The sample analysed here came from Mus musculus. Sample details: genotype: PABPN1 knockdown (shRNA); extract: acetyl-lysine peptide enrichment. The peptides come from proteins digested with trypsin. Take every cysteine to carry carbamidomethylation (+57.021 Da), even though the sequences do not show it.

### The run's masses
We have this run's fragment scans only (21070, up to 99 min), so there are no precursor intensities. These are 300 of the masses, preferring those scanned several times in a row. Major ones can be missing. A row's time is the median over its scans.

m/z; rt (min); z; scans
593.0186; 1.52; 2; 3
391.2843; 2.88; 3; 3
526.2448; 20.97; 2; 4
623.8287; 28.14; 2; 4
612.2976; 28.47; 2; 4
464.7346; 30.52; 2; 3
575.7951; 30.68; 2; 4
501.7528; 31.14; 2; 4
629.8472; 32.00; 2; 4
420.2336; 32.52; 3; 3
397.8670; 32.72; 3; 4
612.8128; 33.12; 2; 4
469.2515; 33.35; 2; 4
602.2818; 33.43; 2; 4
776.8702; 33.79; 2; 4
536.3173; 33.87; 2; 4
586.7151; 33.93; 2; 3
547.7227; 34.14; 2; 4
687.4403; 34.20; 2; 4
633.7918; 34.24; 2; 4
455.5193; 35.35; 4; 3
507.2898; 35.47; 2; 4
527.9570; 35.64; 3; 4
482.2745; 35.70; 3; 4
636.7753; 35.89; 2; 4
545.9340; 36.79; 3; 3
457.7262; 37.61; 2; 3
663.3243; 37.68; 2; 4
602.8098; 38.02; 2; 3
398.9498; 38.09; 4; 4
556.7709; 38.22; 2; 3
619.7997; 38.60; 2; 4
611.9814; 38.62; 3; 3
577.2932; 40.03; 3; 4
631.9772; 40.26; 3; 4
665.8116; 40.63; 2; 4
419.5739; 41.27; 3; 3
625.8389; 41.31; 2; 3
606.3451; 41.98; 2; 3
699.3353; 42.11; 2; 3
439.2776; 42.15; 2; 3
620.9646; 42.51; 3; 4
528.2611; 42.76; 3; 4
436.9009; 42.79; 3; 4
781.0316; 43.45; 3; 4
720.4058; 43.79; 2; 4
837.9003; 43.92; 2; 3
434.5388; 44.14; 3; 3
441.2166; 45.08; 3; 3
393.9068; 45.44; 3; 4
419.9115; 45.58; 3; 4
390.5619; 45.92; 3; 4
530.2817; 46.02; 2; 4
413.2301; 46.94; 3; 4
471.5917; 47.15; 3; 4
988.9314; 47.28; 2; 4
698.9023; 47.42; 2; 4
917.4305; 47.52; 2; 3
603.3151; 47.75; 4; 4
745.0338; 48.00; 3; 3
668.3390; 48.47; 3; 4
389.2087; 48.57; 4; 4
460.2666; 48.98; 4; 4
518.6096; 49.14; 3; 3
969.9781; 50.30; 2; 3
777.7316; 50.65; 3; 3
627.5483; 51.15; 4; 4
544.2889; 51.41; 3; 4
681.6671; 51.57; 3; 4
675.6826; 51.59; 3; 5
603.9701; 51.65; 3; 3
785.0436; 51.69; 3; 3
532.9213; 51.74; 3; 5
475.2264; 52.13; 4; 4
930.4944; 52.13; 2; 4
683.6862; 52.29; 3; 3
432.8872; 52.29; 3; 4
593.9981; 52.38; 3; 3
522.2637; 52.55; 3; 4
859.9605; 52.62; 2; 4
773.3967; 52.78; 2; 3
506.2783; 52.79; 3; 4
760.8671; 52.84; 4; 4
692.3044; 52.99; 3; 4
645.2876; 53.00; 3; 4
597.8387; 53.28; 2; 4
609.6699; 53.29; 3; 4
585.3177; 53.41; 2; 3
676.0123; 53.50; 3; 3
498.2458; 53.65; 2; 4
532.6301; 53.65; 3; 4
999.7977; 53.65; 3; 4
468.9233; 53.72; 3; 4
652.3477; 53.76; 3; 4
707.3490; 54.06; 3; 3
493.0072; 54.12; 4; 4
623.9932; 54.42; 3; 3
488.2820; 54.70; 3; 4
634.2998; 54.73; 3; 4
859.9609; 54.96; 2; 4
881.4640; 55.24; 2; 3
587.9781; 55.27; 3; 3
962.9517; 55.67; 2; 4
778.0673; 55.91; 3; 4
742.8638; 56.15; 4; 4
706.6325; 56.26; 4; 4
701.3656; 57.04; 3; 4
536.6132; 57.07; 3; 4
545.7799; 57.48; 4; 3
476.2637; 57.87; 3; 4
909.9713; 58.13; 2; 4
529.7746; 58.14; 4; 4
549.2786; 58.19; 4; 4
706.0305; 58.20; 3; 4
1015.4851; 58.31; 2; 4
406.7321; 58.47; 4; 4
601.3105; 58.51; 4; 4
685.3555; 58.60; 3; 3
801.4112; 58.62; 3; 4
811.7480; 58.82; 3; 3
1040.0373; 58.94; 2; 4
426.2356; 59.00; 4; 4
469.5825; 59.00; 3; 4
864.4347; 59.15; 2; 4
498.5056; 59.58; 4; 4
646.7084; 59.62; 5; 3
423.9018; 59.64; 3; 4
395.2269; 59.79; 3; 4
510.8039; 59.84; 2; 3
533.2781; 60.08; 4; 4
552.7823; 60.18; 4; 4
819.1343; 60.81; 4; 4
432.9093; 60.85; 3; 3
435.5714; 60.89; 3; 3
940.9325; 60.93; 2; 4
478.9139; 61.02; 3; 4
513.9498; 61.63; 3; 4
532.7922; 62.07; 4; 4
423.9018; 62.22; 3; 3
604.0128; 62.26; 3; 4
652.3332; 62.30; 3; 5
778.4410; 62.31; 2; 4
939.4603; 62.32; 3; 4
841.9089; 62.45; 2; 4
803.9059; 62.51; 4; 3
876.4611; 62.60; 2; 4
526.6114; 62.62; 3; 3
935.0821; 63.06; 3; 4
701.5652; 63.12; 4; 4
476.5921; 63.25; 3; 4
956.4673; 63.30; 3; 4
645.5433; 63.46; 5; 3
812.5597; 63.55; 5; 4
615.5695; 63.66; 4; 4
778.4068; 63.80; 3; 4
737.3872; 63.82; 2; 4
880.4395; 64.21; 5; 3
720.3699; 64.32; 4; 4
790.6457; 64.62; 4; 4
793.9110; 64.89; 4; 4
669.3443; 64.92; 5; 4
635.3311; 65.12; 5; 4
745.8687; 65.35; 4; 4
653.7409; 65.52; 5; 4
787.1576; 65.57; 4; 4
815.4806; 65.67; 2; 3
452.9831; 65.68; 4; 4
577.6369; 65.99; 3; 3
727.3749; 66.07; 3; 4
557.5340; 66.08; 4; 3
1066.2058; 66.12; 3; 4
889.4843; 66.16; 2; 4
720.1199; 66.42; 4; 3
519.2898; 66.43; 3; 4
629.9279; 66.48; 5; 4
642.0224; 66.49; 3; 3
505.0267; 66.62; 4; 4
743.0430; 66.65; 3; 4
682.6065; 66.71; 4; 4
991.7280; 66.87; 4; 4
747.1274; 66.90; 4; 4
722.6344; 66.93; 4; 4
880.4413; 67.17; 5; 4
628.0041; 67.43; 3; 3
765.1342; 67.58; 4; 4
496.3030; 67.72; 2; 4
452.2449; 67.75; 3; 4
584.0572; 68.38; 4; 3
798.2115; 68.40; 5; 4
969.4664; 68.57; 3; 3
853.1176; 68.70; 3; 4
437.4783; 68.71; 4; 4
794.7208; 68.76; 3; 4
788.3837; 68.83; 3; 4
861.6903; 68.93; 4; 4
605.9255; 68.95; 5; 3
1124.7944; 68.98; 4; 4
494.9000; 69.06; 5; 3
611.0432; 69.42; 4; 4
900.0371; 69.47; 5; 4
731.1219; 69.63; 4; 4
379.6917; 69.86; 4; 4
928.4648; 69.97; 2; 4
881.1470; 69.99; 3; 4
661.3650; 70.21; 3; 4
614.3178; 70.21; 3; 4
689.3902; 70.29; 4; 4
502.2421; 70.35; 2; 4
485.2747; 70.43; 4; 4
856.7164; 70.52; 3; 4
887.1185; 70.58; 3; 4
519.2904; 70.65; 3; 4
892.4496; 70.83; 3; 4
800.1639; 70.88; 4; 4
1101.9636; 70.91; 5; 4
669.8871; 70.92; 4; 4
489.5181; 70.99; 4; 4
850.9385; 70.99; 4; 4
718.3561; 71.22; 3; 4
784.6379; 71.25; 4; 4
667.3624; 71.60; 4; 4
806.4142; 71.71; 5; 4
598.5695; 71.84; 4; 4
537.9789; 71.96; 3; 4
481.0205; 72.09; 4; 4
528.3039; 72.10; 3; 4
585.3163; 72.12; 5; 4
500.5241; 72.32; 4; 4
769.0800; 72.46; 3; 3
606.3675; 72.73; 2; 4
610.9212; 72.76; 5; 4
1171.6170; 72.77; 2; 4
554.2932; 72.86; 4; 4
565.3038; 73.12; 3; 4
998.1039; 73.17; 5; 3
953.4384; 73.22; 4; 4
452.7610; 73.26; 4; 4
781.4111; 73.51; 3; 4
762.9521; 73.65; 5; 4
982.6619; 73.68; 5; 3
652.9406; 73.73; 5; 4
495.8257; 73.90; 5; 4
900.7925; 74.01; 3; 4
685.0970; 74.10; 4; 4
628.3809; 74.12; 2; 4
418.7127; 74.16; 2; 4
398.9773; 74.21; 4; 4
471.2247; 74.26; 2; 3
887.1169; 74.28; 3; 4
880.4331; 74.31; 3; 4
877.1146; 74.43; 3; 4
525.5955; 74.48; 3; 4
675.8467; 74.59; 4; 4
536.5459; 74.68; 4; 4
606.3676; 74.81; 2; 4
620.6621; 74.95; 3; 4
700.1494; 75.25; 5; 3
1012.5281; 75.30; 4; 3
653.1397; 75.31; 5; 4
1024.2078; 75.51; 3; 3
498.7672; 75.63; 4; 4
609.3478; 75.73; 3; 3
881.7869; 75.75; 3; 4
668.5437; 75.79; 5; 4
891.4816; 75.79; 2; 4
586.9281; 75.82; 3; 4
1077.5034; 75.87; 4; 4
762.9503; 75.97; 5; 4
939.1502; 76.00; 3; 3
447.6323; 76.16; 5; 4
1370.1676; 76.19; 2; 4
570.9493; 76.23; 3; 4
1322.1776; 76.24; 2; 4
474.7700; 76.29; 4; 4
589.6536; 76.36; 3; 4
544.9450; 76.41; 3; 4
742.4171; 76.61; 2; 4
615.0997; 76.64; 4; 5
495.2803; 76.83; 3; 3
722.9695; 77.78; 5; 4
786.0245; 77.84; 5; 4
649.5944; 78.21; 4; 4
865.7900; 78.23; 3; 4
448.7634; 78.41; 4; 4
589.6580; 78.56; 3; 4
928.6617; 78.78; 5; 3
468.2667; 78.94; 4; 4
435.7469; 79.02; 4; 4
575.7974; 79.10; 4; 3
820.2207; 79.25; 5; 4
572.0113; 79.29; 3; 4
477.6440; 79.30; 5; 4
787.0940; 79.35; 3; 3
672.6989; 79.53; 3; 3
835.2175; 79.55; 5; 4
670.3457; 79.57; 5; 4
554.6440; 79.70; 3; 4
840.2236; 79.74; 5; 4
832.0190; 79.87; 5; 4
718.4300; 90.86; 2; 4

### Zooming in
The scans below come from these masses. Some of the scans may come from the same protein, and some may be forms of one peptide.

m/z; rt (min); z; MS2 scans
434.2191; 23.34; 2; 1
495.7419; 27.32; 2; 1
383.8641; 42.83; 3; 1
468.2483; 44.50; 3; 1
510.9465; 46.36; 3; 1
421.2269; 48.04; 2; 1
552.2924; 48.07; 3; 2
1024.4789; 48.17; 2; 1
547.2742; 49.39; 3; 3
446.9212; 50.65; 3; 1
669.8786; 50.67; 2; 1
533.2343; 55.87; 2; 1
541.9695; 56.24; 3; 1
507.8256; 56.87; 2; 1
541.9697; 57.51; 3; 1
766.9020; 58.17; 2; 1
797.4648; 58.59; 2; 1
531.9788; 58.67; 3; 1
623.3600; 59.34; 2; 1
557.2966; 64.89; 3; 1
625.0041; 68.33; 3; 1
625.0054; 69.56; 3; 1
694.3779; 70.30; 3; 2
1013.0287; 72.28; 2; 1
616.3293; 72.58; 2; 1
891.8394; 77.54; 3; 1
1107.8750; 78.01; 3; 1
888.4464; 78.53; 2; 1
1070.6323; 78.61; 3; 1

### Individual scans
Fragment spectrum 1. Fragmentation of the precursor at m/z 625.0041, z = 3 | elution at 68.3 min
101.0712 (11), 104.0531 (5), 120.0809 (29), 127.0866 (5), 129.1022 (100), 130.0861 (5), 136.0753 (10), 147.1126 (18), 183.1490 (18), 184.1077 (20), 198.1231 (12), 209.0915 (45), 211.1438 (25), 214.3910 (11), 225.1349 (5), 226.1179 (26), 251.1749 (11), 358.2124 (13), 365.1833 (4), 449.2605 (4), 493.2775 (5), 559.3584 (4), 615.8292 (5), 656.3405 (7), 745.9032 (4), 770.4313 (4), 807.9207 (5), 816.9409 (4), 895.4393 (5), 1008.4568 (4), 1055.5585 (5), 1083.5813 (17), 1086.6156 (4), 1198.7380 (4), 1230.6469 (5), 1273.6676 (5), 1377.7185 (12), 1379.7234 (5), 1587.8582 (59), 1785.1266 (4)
Candidate: NK[Acetyl]PLFFADKLYKSMK via the M+1 peak
ID confidence: high
Other contenders: N[Deamidated]K[Acetyl]PLFFADKLYKSMK - very low
The extra dalton could be deamidation or an isotope peak.
Peak identities for the leading candidate:
immonium M 104.0531
immonium F 120.0809
y1-H2O 129.1022
y1-NH3 130.0861
immonium Y 136.0753
y1 147.1126
internal-PLF 358.2124
y3 365.1833
y7 2+ 449.2605
y4 493.2775
y10 2+ 615.8292
y5 656.3405
y12 2+ 745.9032
y9 1083.5813
y10 1230.6469
y11 1377.7185
b11 1379.7234
y13 1587.8582

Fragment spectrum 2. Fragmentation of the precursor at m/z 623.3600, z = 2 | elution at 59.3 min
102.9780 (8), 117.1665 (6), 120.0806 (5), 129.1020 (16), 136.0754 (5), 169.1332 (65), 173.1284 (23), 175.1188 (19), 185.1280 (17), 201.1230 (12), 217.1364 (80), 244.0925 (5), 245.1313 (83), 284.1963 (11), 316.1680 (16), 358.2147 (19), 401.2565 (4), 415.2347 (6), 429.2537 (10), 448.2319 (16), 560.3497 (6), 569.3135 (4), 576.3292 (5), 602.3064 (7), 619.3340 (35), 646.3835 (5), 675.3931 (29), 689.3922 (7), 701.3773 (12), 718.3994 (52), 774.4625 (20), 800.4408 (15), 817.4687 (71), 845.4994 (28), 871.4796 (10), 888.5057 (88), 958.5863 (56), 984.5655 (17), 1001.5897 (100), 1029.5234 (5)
Candidate: LMLAVVK[Carbamyl]CIR
ID confidence: high
Other contenders: n/a
Peak identities:
y1 175.1188
internal-LA 185.1280
a2 217.1364
b2 245.1313
internal-LAV 284.1963
internal-MLA 316.1680
b3 358.2147
a4 401.2565
internal-MLAV 415.2347
b4 429.2537
y3 448.2319
y4-NH3 602.3064
y4 619.3340
y5-NH3 701.3773
y5 718.3994
y6-NH3 800.4408
y6 817.4687
y7-NH3 871.4796
y7 888.5057
y8-NH3 984.5655
y8 1001.5897

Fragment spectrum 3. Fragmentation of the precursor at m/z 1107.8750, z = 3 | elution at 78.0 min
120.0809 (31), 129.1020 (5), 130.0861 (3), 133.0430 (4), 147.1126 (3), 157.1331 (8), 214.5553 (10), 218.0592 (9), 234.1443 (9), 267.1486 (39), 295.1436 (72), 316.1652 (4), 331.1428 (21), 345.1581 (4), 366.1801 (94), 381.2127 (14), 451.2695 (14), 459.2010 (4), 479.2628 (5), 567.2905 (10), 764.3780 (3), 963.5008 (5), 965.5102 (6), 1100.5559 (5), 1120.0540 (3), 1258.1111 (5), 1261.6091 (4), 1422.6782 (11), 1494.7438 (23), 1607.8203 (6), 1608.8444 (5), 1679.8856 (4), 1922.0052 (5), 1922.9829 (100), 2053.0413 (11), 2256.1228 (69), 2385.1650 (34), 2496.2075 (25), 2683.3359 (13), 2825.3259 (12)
Candidate: FFAICGLQEGFEPFAINMQRPVTTWFSK
ID confidence: very high
Other contenders: n/a
Peak identities:
immonium F 120.0809
y1-H2O 129.1020
y1-NH3 130.0861
immonium C(cam) 133.0430
y1 147.1126
internal-CG 218.0592
y2 234.1443
a2 267.1486
b2 295.1436
internal-PFA 316.1652
internal-ICG 331.1428
internal-AIC 345.1581
b3 366.1801
y3 381.2127
a4 451.2695
internal-CGLQ 459.2010
b4 479.2628
y4 567.2905
y8 965.5102
y19-NH3 2+ 1120.0540
y12 1494.7438
y13 1607.8203
y16 1922.9829
y19 2256.1228
y20 2385.1650
y21-NH3 2496.2075
y23 2683.3359
y24-H2O 2825.3259

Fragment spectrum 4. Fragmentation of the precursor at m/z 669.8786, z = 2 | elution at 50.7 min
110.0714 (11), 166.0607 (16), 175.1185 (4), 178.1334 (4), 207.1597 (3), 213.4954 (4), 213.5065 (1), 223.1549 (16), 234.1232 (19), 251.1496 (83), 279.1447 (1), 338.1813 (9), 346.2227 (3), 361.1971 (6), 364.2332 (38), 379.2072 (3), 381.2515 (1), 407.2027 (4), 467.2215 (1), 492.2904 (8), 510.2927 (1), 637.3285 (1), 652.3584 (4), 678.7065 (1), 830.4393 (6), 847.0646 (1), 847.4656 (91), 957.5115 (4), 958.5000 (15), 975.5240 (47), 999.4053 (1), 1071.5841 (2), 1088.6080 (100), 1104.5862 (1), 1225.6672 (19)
Candidate: LHLQPIK[Acetyl]EYR
ID confidence: very high
Other contenders: n/a
Peak identities:
immonium H 110.0714
y1 175.1185
a2 223.1549
b2 251.1496
y2 338.1813
b3-H2O 346.2227
b3 364.2332
internal-HLQ 379.2072
internal-PIK[Acetyl] 381.2515
y3 467.2215
b4 492.2904
internal-PIK[Acetyl]E 510.2927
y4 637.3285
y6-NH3 830.4393
y6 847.4656
y7-H2O 957.5115
y7-NH3 958.5000
y7 975.5240
y8-NH3 1071.5841
y8 1088.6080
y9 1225.6672

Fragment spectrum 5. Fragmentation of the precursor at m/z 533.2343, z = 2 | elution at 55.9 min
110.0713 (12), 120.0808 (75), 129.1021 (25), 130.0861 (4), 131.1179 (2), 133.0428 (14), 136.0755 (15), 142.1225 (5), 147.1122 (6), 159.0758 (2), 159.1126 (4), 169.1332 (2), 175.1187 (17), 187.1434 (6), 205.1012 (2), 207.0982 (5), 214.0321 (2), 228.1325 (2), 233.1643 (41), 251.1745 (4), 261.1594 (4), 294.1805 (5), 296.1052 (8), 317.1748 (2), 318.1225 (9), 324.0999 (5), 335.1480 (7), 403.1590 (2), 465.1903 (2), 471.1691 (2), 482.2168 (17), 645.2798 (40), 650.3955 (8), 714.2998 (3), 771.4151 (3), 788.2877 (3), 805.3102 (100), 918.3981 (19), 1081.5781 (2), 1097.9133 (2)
Candidate: FLCYFCR
ID confidence: very high
Other contenders: n/a
Peak identities:
immonium F 120.0808
immonium C(cam) 133.0428
immonium Y 136.0755
y1 175.1187
a2 233.1643
b2 261.1594
internal-CY-CO 296.1052
y2-NH3 318.1225
internal-CY 324.0999
y2 335.1480
y5 2+ 403.1590
y3-NH3 465.1903
internal-CYF 471.1691
y3 482.2168
y4 645.2798
y5-NH3 788.2877
y5 805.3102
y6 918.3981

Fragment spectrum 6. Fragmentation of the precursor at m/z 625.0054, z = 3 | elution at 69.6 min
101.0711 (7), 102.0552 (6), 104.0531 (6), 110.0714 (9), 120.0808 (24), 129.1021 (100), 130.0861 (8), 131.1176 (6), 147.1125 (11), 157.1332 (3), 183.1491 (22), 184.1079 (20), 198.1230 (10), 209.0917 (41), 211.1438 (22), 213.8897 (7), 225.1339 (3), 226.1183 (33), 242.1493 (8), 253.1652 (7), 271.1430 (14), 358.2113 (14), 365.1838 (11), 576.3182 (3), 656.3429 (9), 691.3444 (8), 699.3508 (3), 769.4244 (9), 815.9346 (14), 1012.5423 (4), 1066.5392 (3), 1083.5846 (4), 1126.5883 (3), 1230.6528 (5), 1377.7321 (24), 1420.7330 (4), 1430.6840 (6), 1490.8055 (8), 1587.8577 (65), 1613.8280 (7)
Candidate: NK[Acetyl]PLFFADKLYKSMK via the M+1 peak
ID confidence: very high
Other contenders: n/a
Peak identities:
immonium M 104.0531
immonium F 120.0808
y1-H2O 129.1021
y1-NH3 130.0861
y1 147.1125
internal-PLF 358.2113
y3 365.1838
internal-PLFFA 576.3182
y5 656.3429
internal-PLFFAD 691.3444
y6 769.4244
y8 1012.5423
y9 1083.5846
y10 1230.6528
y11 1377.7321
y12 1490.8055
y13 1587.8577

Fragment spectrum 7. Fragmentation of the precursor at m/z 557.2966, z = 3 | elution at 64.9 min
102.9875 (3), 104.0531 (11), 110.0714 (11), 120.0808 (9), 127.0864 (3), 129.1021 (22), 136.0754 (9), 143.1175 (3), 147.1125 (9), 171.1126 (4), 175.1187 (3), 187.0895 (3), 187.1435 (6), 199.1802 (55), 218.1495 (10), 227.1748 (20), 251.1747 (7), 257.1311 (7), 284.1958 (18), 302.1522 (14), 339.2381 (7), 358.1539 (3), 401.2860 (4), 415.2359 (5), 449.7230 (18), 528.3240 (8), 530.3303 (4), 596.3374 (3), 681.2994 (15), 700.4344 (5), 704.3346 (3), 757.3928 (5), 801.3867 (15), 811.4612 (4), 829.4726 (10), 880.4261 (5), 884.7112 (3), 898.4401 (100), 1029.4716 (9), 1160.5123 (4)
Candidate: LILGLMMPPAHYDAK
ID confidence: very high
Other contenders: n/a
Peak identities:
immonium M 104.0531
immonium H 110.0714
y1-H2O 129.1021
immonium Y 136.0754
internal-LG-CO 143.1175
y1 147.1125
internal-LG 171.1126
a2 199.1802
y2 218.1495
b2 227.1748
internal-ILG 284.1958
internal-GLM 302.1522
internal-LGLM 415.2359
y8 2+ 449.7230
internal-PPAHYD 681.2994
y6 704.3346
y7 801.3867
y8-H2O 880.4261
y8 898.4401
y9 1029.4716
y10 1160.5123

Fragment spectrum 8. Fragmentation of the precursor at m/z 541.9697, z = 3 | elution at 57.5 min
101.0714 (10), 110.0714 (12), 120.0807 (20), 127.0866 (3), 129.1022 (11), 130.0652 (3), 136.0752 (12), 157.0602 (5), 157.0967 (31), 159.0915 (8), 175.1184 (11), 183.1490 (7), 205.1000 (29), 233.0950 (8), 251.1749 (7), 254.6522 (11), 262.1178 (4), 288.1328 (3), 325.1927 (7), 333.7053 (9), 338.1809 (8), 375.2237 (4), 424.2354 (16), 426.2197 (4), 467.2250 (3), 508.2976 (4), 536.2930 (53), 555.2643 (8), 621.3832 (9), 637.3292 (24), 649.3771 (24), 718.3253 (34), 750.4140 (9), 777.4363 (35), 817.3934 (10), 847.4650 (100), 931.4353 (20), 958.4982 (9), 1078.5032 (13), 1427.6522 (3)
Compared with scan 4, the neutral mass is about 285.14 Da heavier. Recurring here: scan 4's y1, y2, y3, y4 and y6. Moved by the same mass: scan 4's b2 to 536.2930 (b4 here), b3 to 649.3771 (b5 here), b4 to 777.4363 (b6 here).
Candidate: ERLHLQPIK[Acetyl]EYR
ID confidence: very high
Other contenders: n/a
Peak identities:
immonium Q 101.0714
immonium H 110.0714
immonium Y 136.0752
y1 175.1184
b5 2+ 325.1927
y2 338.1809
y6 2+ 424.2354
y3 467.2250
a4 508.2976
b4 536.2930
a5 621.3832
y4 637.3292
b5 649.3771
y5 750.4140
b6 777.4363
y6 847.4650
y7-NH3 958.4982
Probably mixed in: TMEWFNVYEHNR (3+), giving b2 233.0950, y3 426.2197, y4 555.2643, y5 718.3253, y6 817.3934, y7 931.4353, y8 1078.5032

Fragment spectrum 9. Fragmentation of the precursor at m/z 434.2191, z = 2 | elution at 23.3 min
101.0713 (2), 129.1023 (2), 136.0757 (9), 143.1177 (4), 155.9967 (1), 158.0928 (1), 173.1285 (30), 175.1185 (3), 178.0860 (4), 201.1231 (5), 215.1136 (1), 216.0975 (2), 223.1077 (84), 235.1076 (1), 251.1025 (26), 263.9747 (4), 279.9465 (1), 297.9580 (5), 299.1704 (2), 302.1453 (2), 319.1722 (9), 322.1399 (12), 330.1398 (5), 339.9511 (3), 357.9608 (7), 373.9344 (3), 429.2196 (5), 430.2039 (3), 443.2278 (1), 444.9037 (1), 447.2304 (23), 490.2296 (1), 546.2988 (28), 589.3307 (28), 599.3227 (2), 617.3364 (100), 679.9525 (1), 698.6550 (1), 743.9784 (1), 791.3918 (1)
Candidate: SYAVQSGR
ID confidence: very high
Other contenders: n/a
Peak identities:
immonium Q 101.0713
immonium Y 136.0757
y1-NH3 158.0928
y1 175.1185
y2-NH3 215.1136
internal-QS 216.0975
a2 223.1077
internal-YA 235.1076
b2 251.1025
internal-AVQ 299.1704
y3-NH3 302.1453
y3 319.1722
b3 322.1399
y4-H2O 429.2196
y4-NH3 430.2039
y4 447.2304
y5 546.2988
y6-H2O 599.3227
y6 617.3364

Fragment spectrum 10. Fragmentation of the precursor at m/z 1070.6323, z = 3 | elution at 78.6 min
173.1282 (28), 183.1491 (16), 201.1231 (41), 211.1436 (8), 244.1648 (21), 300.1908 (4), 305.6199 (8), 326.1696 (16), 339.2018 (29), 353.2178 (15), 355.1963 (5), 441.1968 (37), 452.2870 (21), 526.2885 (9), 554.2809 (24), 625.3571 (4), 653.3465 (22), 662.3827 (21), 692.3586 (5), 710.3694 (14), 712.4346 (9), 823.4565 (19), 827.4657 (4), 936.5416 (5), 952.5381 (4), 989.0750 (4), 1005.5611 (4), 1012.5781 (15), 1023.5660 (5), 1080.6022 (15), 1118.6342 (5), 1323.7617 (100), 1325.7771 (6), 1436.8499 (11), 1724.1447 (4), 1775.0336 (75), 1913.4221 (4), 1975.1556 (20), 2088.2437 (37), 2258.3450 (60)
Candidate: SLVPLDDLVGIISLPLQIPTLGKDGALVQPK
ID confidence: high
Other contenders: n/a
Peak identities:
a2 173.1282
internal-PL-CO 183.1491
b2 201.1231
internal-PL 211.1436
y2 244.1648
b3 300.1908
internal-PLD 326.1696
internal-PLQ 339.2018
y3-NH3 355.1963
internal-PLDD 441.1968
internal-LPLQ 452.2870
internal-PLDDL 554.2809
b6 625.3571
internal-PLDDLV 653.3465
y13 2+ 662.3827
y7 712.4346
y8 827.4657
b9 952.5381
y10 1012.5781
y13 1323.7617
y14 1436.8499
y17 1775.0336
y19 1975.1556
y20 2088.2437
y22 2258.3450

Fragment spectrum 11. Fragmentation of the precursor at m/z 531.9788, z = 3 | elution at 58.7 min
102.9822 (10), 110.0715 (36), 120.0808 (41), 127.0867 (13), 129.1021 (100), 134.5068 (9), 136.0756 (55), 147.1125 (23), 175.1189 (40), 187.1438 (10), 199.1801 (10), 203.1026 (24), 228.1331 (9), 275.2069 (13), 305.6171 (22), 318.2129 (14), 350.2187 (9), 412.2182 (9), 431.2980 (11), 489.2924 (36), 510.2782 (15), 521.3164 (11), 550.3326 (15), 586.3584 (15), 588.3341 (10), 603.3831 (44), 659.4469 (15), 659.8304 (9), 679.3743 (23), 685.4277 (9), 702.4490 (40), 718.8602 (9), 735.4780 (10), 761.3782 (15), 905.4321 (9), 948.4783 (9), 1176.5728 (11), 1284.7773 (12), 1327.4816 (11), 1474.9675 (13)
Candidate: YSVQTSLIVATLK[Carbamyl]K
ID confidence: low
Other contenders: n/a
Peak identities:
y1-H2O 129.1021
immonium Y 136.0756
y1 147.1125
y2 318.2129
y3 431.2980
y5-NH3 586.3584
y5 603.3831
y6-NH3 685.4277
y6 702.4490
b7-H2O 761.3782

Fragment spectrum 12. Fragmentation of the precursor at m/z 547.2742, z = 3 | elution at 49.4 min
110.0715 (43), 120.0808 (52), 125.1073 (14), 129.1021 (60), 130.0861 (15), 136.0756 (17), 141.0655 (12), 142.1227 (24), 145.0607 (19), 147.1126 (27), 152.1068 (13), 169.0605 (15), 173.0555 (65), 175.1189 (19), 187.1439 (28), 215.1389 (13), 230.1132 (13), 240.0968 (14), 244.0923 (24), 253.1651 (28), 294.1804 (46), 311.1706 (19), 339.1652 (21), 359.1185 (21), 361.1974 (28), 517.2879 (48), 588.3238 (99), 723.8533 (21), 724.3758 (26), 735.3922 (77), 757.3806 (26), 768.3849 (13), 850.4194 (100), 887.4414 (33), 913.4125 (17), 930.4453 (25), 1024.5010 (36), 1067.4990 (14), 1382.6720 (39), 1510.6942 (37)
Candidate: none found

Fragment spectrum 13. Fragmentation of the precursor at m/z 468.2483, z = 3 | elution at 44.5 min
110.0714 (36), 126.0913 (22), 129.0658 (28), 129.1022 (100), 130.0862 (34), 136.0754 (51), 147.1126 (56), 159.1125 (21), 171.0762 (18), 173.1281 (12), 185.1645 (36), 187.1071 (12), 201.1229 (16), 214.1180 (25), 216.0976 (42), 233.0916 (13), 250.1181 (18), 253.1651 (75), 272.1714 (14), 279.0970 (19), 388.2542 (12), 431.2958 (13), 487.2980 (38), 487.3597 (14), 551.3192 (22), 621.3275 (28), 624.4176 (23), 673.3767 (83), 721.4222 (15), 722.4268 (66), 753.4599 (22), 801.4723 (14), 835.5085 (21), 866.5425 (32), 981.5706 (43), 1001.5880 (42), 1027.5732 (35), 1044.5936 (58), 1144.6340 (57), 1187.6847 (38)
Candidate: not identified

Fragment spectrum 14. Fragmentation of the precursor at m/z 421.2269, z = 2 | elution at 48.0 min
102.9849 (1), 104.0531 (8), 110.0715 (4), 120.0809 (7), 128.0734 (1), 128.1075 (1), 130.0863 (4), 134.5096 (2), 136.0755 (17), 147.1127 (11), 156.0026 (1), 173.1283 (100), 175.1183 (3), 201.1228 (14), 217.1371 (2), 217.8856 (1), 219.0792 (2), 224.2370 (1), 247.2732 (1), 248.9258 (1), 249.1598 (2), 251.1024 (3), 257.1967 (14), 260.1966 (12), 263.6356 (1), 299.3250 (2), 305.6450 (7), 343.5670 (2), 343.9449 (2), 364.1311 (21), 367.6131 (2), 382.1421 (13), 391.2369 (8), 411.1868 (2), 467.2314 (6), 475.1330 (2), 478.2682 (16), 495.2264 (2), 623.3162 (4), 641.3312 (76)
Candidate: SLYSMIK
ID confidence: high
Other contenders: n/a
Peak identities:
immonium M 104.0531
y1-NH3 130.0863
immonium Y 136.0755
y1 147.1127
a2 173.1283
b2 201.1228
internal-SM 219.0792
internal-YS 251.1024
y2 260.1966
internal-YSM-H2O 364.1311
internal-YSM 382.1421
y3 391.2369
y4 478.2682
internal-LYSM 495.2264
y5-H2O 623.3162
y5 641.3312

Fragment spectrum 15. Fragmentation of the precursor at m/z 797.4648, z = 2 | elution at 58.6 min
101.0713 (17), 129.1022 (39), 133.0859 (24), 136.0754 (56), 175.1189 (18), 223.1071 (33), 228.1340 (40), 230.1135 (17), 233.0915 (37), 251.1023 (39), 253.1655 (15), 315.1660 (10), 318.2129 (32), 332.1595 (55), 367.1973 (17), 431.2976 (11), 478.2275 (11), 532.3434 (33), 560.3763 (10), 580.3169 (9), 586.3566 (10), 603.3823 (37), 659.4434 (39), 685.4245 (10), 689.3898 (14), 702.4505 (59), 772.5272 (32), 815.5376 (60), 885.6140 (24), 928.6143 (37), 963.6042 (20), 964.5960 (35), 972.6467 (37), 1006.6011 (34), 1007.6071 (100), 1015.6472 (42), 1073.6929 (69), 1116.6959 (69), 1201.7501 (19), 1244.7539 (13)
Candidate: YSVQTSLIVATLK[Carbamyl]K
ID confidence: high
Other contenders: n/a
Peak identities:
immonium Q 101.0713
y1-H2O 129.1022
immonium Y 136.0754
a2 223.1071
internal-VQ 228.1340
internal-QT 230.1135
b2-H2O 233.0915
b2 251.1023
internal-SVQ 315.1660
y2 318.2129
b3-H2O 332.1595
y3 431.2976
b4 478.2275
y4 532.3434
y5-NH3 586.3566
y5 603.3823
y6-NH3 685.4245
y6 702.4505
y7 815.5376
y8 928.6143
y9 1015.6472
y10 1116.6959
y11 1244.7539

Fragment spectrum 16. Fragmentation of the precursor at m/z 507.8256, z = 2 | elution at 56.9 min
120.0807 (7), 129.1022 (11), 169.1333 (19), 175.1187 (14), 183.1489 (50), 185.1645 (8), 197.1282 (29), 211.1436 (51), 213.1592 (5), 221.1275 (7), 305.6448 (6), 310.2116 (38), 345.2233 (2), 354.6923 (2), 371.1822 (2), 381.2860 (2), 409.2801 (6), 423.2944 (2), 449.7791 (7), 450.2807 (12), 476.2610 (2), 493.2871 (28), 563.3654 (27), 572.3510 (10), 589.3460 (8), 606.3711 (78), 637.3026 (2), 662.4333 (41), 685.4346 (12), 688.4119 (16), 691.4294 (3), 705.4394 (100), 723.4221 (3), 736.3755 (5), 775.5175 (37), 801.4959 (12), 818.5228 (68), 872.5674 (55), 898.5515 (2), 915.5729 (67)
Candidate: VPLVIFK[Carbamyl]R
ID confidence: high
Other contenders: n/a
Peak identities:
immonium F 120.0807
a2 169.1333
y1 175.1187
internal-PL-CO 183.1489
internal-LV-CO 185.1645
b2 197.1282
internal-PL 211.1436
internal-LV 213.1592
b3 310.2116
a4 381.2860
b4 409.2801
internal-PLVI 423.2944
y7-NH3 2+ 449.7791
y3-NH3 476.2610
y3 493.2871
y4-NH3 589.3460
y4 606.3711
y5-NH3 688.4119
y5 705.4394
y6-NH3 801.4959
y6 818.5228
y7-NH3 898.5515
y7 915.5729

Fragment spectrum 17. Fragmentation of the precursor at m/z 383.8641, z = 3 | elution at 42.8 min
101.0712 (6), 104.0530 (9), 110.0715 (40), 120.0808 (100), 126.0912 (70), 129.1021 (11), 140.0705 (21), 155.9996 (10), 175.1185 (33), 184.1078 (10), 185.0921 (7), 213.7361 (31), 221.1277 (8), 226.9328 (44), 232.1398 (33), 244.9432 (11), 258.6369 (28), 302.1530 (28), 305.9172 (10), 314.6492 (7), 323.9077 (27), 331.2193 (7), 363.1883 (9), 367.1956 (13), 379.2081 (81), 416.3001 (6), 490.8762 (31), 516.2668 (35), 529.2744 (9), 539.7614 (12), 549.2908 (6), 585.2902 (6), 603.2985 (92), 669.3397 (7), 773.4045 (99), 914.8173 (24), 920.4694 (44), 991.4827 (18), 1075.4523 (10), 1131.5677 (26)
Candidate: QTFK[Acetyl]SHFGR
ID confidence: very high
Other contenders: n/a
Peak identities:
a1 101.0712
immonium H 110.0715
immonium F 120.0808
immonium K(ac)-NH3 126.0912
y1 175.1185
y2 232.1398
y4 2+ 258.6369
y5 2+ 302.1530
y3 379.2081
y4 516.2668
b4-H2O 529.2744
y5-H2O 585.2902
y5 603.2985
y6 773.4045
y7 920.4694

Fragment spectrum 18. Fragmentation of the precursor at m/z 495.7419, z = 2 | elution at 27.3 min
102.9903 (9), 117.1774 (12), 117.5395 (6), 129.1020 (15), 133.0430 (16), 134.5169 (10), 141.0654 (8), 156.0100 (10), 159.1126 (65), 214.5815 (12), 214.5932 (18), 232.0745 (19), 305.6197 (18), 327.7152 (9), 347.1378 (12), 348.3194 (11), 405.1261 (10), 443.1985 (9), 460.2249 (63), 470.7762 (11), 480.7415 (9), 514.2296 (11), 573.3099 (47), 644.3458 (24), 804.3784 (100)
Candidate: SVCALGNNR
ID confidence: very high
Other contenders: n/a
Peak identities:
immonium C(cam) 133.0430
a2 159.1126
internal-CA 232.0745
b3 347.1378
y4-NH3 443.1985
y4 460.2249
y5 573.3099
y6 644.3458
y7 804.3784

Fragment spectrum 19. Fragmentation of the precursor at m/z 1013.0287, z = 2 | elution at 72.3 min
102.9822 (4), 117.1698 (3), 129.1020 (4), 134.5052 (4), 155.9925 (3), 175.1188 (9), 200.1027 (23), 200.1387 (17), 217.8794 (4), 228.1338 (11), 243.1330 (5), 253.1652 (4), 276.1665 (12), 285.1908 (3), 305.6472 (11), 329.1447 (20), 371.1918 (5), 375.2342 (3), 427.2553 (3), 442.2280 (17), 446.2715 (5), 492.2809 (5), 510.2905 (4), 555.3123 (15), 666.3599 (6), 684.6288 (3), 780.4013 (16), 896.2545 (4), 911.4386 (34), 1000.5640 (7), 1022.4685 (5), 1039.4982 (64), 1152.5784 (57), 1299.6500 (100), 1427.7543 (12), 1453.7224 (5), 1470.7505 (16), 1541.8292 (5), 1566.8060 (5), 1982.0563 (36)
Candidate: AQELLK[Acetyl]FLQMNGYAVTR via the M+1 peak
ID confidence: very high
Other contenders: n/a
Peak identities:
y1 175.1188
b2 200.1027
internal-EL 243.1330
y2 276.1665
b3 329.1447
internal-QEL 371.1918
y3 375.2342
b4 442.2280
y4 446.2715
b5 555.3123
y6 666.3599
y7 780.4013
y8 911.4386
y9-NH3 1022.4685
y9 1039.4982
y10 1152.5784
y11 1299.6500

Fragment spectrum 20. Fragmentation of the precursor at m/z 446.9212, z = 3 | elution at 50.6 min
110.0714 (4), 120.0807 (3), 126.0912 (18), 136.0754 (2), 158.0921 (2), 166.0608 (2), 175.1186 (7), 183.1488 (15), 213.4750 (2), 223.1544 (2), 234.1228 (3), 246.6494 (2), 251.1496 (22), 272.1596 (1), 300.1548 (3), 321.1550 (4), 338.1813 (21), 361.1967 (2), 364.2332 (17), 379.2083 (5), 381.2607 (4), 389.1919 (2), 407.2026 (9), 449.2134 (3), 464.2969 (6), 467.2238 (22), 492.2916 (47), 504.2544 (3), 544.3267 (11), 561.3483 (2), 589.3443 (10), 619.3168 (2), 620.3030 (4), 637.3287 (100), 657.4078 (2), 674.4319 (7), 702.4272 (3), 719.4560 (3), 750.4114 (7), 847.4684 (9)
The same neutral mass as scan 4, in a different charge state and at about the same time. Recurring here: scan 4's b2, b3, b4, y1, y2, y3, y4 and y6.
Candidate: LHLQPIK[Acetyl]EYR
ID confidence: very high
Other contenders: n/a
Peak identities:
immonium H 110.0714
immonium K(ac)-NH3 126.0912
immonium Y 136.0754
y1-NH3 158.0921
y1 175.1186
a2 223.1544
b4 2+ 246.6494
b2 251.1496
internal-K[Acetyl]E-CO 272.1596
internal-K[Acetyl]E 300.1548
y2-NH3 321.1550
y2 338.1813
b3 364.2332
internal-HLQ 379.2083
y3-H2O 449.2134
a4 464.2969
y3 467.2238
b4 492.2916
a5 561.3483
b5 589.3443
y4-H2O 619.3168
y4-NH3 620.3030
y4 637.3287
a6 674.4319
b6 702.4272
y5 750.4114
y6 847.4684

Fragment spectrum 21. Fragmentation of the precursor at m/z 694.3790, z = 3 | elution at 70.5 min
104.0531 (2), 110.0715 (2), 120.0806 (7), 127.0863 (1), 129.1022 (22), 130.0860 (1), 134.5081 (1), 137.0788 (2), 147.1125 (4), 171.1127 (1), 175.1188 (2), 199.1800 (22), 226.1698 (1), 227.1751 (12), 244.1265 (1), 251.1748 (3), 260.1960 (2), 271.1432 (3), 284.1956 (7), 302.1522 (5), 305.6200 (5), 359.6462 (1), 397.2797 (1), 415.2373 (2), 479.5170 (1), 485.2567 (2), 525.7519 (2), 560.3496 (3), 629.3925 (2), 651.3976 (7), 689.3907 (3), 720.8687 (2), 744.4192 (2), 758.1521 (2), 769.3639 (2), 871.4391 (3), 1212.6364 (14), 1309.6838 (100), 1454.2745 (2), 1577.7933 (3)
Compared with scan 7, this peptide measures about 411.25 Da heavier. Shared peaks include scan 7's b2 and y1. Shifted by that mass: scan 7's y2 to 629.3925 (y5 here), y7 to 1212.6364 (y10 here), y8 to 1309.6838 (y11 here).
Candidate: LILGLMMPPAHYDAK[Acetyl]QLK
ID confidence: very high
Other contenders: n/a
Peak identities:
immonium M 104.0531
immonium H 110.0715
y1-H2O 129.1022
y1-NH3 130.0860
y1 147.1125
internal-LG 171.1127
a2 199.1800
b2 227.1751
y2 260.1960
internal-ILG 284.1956
internal-GLM 302.1522
b4 397.2797
internal-LGLM 415.2373
y5 629.3925
y12 2+ 720.8687
y6 744.4192
y15 2+ 871.4391
y10 1212.6364
y11 1309.6838

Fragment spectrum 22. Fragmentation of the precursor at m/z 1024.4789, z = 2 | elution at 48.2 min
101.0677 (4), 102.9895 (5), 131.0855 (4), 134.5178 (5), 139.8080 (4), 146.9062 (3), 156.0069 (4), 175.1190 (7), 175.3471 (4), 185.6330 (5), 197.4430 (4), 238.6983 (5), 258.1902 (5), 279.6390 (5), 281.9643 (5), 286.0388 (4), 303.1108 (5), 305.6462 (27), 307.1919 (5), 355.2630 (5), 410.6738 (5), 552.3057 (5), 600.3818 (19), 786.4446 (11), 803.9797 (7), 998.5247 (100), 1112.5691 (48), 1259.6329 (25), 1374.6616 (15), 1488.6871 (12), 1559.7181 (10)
Candidate: GTVCAANDFNPDADAK[Acetyl]ALR
ID confidence: very high
Other contenders: n/a
Peak identities:
y1 175.1190
internal-CAA 303.1108
y5 600.3818
y7 786.4446
y9 998.5247
y10 1112.5691
y11 1259.6329
y12 1374.6616

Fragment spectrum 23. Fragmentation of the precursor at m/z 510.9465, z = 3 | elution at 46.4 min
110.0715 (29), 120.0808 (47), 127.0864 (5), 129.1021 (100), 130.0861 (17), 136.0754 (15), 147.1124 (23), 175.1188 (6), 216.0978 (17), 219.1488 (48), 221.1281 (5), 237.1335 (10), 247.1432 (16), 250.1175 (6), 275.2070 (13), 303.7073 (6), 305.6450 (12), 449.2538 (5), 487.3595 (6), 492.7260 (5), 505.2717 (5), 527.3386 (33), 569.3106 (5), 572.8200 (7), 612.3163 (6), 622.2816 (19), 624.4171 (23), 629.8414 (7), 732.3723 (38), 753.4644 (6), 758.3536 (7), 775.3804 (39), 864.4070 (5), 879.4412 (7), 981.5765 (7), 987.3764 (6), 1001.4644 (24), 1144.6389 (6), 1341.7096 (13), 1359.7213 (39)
Candidate: K[Acetyl]TNYDIEHVIKK via the M+1 peak
ID confidence: very high
Other contenders: n/a
Peak identities:
immonium H 110.0715
y1-H2O 129.1021
y1-NH3 130.0861
immonium Y 136.0754
y1 147.1124
y2 275.2070
y4 487.3595
y9 2+ 572.8200
y5 624.4171
y10 2+ 629.8414
y6 753.4644
y8 981.5765
y9 1144.6389
y11-H2O 1341.7096
y11 1359.7213

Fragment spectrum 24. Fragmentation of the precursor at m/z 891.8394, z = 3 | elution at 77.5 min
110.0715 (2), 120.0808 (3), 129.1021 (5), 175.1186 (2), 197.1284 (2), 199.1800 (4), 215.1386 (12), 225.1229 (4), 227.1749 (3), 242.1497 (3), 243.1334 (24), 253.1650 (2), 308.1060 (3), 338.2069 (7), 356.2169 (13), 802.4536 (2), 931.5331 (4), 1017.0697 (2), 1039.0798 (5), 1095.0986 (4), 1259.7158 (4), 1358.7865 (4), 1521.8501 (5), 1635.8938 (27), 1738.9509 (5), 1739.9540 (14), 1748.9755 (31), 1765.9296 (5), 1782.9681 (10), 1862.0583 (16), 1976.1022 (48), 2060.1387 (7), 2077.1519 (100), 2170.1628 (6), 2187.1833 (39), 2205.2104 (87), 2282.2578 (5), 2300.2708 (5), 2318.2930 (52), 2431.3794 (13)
Candidate: ELLLQTNLINYVTSIRPNIFVGR
ID confidence: very high
Other contenders: n/a
Peak identities:
immonium F 120.0808
y1 175.1186
internal-LL-CO 199.1800
a2 215.1386
b2-H2O 225.1229
internal-LL 227.1749
internal-LQ 242.1497
b2 243.1334
b3-H2O 338.2069
b3 356.2169
y7 802.4536
y16 2+ 931.5331
y18 2+ 1039.0798
y11 1259.7158
y12 1358.7865
y13 1521.8501
y14 1635.8938
y15 1748.9755
y16 1862.0583
y17 1976.1022
y18-NH3 2060.1387
y18 2077.1519
y19-H2O 2187.1833
y19 2205.2104
y20-H2O 2300.2708
y20 2318.2930
y21 2431.3794

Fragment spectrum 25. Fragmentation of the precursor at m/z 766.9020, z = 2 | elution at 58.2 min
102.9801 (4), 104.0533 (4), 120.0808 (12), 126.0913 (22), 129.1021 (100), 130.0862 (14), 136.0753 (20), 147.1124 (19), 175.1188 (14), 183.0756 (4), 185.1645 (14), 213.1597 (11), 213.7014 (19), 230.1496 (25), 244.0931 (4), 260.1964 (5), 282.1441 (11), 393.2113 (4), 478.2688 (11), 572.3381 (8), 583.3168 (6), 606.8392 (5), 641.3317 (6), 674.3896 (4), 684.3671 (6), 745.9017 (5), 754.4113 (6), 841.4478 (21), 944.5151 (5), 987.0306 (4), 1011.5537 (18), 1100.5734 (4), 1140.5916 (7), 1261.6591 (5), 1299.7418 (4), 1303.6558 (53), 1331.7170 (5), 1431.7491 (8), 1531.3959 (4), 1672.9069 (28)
Against scan 14, this peptide measures about 691.35 Da heavier. Recurring here: that scan's y1, y2, y4 and y5.
Candidate: TKYEK[Acetyl]SLYSMIK
ID confidence: very high
Other contenders: n/a
Peak identities:
immonium M 104.0533
immonium K(ac)-NH3 126.0913
y1-H2O 129.1021
y1-NH3 130.0862
immonium Y 136.0753
y1 147.1124
b2 230.1496
y2 260.1964
b3 393.2113
y4 478.2688
y5 641.3317
y6 754.4113
y7 841.4478
y8 1011.5537
y9 1140.5916
y10 1303.6558
y11 1431.7491

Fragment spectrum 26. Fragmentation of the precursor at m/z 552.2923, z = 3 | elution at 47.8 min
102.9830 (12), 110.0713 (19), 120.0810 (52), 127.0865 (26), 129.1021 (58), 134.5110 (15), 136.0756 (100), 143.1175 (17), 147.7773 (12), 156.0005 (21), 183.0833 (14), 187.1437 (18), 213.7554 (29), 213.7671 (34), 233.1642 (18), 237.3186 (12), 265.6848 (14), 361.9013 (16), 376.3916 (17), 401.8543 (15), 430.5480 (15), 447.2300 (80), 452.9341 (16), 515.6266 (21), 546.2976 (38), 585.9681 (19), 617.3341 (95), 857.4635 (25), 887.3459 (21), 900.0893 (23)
Candidate: IFRAEK[Acetyl]SYAVQSGR via the M+1 peak
ID confidence: low
Other contenders: n/a
Peak identities:
immonium F 120.0810
immonium Y 136.0756
immonium K(ac) 143.1175
a2 233.1642
y4 447.2300
y5 546.2976
b5 617.3341
b7-NH3 857.4635

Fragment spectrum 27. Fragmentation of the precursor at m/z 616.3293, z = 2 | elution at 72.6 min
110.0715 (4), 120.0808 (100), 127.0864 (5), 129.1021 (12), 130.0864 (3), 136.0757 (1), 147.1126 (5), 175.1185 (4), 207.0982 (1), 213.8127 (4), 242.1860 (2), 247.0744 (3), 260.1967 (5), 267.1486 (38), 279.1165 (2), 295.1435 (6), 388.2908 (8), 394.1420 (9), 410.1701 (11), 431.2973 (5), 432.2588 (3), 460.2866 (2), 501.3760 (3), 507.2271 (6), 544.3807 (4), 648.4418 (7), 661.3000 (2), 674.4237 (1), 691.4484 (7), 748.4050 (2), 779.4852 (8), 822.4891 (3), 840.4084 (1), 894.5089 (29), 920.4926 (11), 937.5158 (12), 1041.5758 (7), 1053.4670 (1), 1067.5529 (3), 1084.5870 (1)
Candidate: FFDMFLK[Carbamyl]LK
ID confidence: high
Other contenders: n/a
Peak identities:
immonium F 120.0808
y1-H2O 129.1021
y1-NH3 130.0864
y1 147.1126
y2-H2O 242.1860
internal-DM 247.0744
y2 260.1967
a2 267.1486
internal-MF 279.1165
b2 295.1435
internal-FDM 394.1420
b3 410.1701
y3 431.2973
internal-FLK[Carbamyl] 432.2588
internal-DMFL 507.2271
y4 544.3807
y5-NH3 674.4237
y5 691.4484
y6 822.4891
y7-NH3 920.4926
y7 937.5158
y8 1084.5870

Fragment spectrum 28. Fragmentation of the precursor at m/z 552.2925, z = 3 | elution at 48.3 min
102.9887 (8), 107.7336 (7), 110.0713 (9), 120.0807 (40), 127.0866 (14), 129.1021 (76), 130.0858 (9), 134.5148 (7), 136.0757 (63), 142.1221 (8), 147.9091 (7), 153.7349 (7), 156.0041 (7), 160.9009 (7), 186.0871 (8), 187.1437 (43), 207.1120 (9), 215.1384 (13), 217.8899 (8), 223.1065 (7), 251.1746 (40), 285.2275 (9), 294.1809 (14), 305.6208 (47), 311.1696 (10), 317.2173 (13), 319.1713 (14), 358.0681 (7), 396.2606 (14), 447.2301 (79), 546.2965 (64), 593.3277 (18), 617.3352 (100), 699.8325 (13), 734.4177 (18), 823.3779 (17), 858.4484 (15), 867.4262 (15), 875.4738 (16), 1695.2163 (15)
Candidate: IFRAEK[Acetyl]SYAVQSGR via the M+1 peak
ID confidence: high
Other contenders: n/a
Peak identities:
immonium F 120.0807
immonium Y 136.0757
y3 319.1713
y4 447.2301
y5 546.2965
b5 617.3352
y8 867.4262

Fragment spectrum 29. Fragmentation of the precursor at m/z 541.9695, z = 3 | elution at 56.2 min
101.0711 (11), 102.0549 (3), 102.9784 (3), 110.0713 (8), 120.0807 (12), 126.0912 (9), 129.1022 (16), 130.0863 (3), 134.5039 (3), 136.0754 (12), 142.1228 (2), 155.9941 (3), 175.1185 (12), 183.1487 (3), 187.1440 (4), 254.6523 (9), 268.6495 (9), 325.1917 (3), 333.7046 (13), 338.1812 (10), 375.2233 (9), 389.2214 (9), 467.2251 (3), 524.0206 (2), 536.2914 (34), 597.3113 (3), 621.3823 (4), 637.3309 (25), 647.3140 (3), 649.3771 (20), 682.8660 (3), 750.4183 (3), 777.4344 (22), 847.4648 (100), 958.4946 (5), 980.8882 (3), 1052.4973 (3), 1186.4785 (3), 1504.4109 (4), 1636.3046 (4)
The same precursor as scan 8. Recurring here: scan 8's b5 2+, b6, y1, y2, y3, y4, y5 and y6.
Candidate: ERLHLQPIK[Acetyl]EYR
ID confidence: very high
Other contenders: n/a
Peak identities:
immonium Q 101.0711
a1 102.0549
immonium H 110.0713
immonium K(ac)-NH3 126.0912
immonium Y 136.0754
y1 175.1185
b4 2+ 268.6495
b5 2+ 325.1917
y2 338.1812
b6 2+ 389.2214
y3 467.2251
b4 536.2914
a5 621.3823
y4 637.3309
b5 649.3771
y5 750.4183
b6 777.4344
y6 847.4648
y7-NH3 958.4946

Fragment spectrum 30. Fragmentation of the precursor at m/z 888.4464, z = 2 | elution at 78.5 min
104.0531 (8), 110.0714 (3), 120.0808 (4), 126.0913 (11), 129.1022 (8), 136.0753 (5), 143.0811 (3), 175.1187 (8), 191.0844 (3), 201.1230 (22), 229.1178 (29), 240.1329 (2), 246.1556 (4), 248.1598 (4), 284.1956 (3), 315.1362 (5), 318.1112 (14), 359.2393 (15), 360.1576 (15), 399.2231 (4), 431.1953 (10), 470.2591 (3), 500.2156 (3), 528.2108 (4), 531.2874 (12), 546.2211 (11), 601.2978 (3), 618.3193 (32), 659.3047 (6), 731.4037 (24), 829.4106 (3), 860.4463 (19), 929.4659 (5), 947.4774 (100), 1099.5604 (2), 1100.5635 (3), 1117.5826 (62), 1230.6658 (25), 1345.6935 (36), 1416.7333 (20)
Candidate: DLMADLK[Acetyl]SEISGDLAR
ID confidence: very high
Other contenders: n/a
Peak identities:
immonium M 104.0531
immonium K(ac)-NH3 126.0913
y1 175.1187
a2 201.1230
b2 229.1178
y2 246.1556
internal-LK[Acetyl] 284.1956
internal-MAD 318.1112
y3 359.2393
b3 360.1576
internal-DLK[Acetyl] 399.2231
b4 431.1953
internal-ADLK[Acetyl] 470.2591
b5-H2O 528.2108
y5 531.2874
b5 546.2211
y6-NH3 601.2978
y6 618.3193
b6 659.3047
y7 731.4037
b7 829.4106
y8 860.4463
y9-H2O 929.4659
y9 947.4774
y10-NH3 1100.5635
y10 1117.5826
y11 1230.6658
y12 1345.6935
y13 1416.7333

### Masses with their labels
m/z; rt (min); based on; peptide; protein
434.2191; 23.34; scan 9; SYAVQSGR; Ryr1
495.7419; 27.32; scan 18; SVCALGNNR; Ryr1
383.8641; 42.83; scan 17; QTFK[Acetyl]SHFGR; Anxa6
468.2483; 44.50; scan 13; no label; -
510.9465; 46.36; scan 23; K[Acetyl]TNYDIEHVIKK via the M+1 peak; Anxa6
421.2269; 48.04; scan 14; SLYSMIK; Anxa6 (or a close relative)
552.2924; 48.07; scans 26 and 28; IFRAEK[Acetyl]SYAVQSGR via the M+1 peak; Ryr1
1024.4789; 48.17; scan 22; GTVCAANDFNPDADAK[Acetyl]ALR; Anxa6
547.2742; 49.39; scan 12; no label; -
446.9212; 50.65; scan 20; LHLQPIK[Acetyl]EYR; Ryr1
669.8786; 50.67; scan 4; LHLQPIK[Acetyl]EYR; Ryr1
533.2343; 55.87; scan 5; FLCYFCR; Ryr1 (or a close relative)
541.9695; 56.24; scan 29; ERLHLQPIK[Acetyl]EYR; Ryr1
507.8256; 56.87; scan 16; VPLVIFK[Carbamyl]R; Ryr1 (or a close relative)
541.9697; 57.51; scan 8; ERLHLQPIK[Acetyl]EYR; Ryr1
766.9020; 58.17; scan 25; TKYEK[Acetyl]SLYSMIK; Anxa6
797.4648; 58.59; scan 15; YSVQTSLIVATLK[Carbamyl]K; Ryr1
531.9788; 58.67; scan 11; YSVQTSLIVATLK[Carbamyl]K (only a guess); Ryr1, if the peptide is right
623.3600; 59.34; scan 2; LMLAVVK[Carbamyl]CIR; Anxa6
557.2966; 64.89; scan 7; LILGLMMPPAHYDAK; Anxa6
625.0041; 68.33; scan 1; NK[Acetyl]PLFFADKLYKSMK via the M+1 peak; Anxa6
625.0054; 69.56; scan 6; NK[Acetyl]PLFFADKLYKSMK via the M+1 peak; Anxa6
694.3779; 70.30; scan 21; LILGLMMPPAHYDAK[Acetyl]QLK; Anxa6
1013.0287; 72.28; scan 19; AQELLK[Acetyl]FLQMNGYAVTR via the M+1 peak; Ryr1
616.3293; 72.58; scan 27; FFDMFLK[Carbamyl]LK; Ryr1 (or a close relative)
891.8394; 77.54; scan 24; ELLLQTNLINYVTSIRPNIFVGR; Ryr1
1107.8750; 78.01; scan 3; FFAICGLQEGFEPFAINMQRPVTTWFSK; Ryr1
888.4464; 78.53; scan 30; DLMADLK[Acetyl]SEISGDLAR; Anxa6
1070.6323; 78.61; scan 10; SLVPLDDLVGIISLPLQIPTLGKDGALVQPK; Ryr1

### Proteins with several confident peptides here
- Scans 1, 2, 6, 7, 14, 17, 21, 22, 23, 25 and 30: 10 peptides of Annexin A6 (Anxa6, P14824). These scans cover residues 241-250, 295-306, 355-373, 403-445, 569-580 and 599-613 of its 673 residues. 1 of the peptides could also come from a close relative.
- Scans 3, 4, 5, 8, 9, 10, 15, 16, 18, 19, 20, 24, 27, 28 and 29: 13 peptides of Ryanodine receptor 1 (Ryr1, E9PZQ0). These scans cover residues 631-653, 820-831, 1075-1088, 1214-1241, 1673-1681, 2236-2242, 2460-2490, 2924-2940, 3504-3517, 4064-4072 and 4664-4671 of its 5035 residues. 3 of the peptides could also come from a close relative. Scans 11 and 26 may belong here too.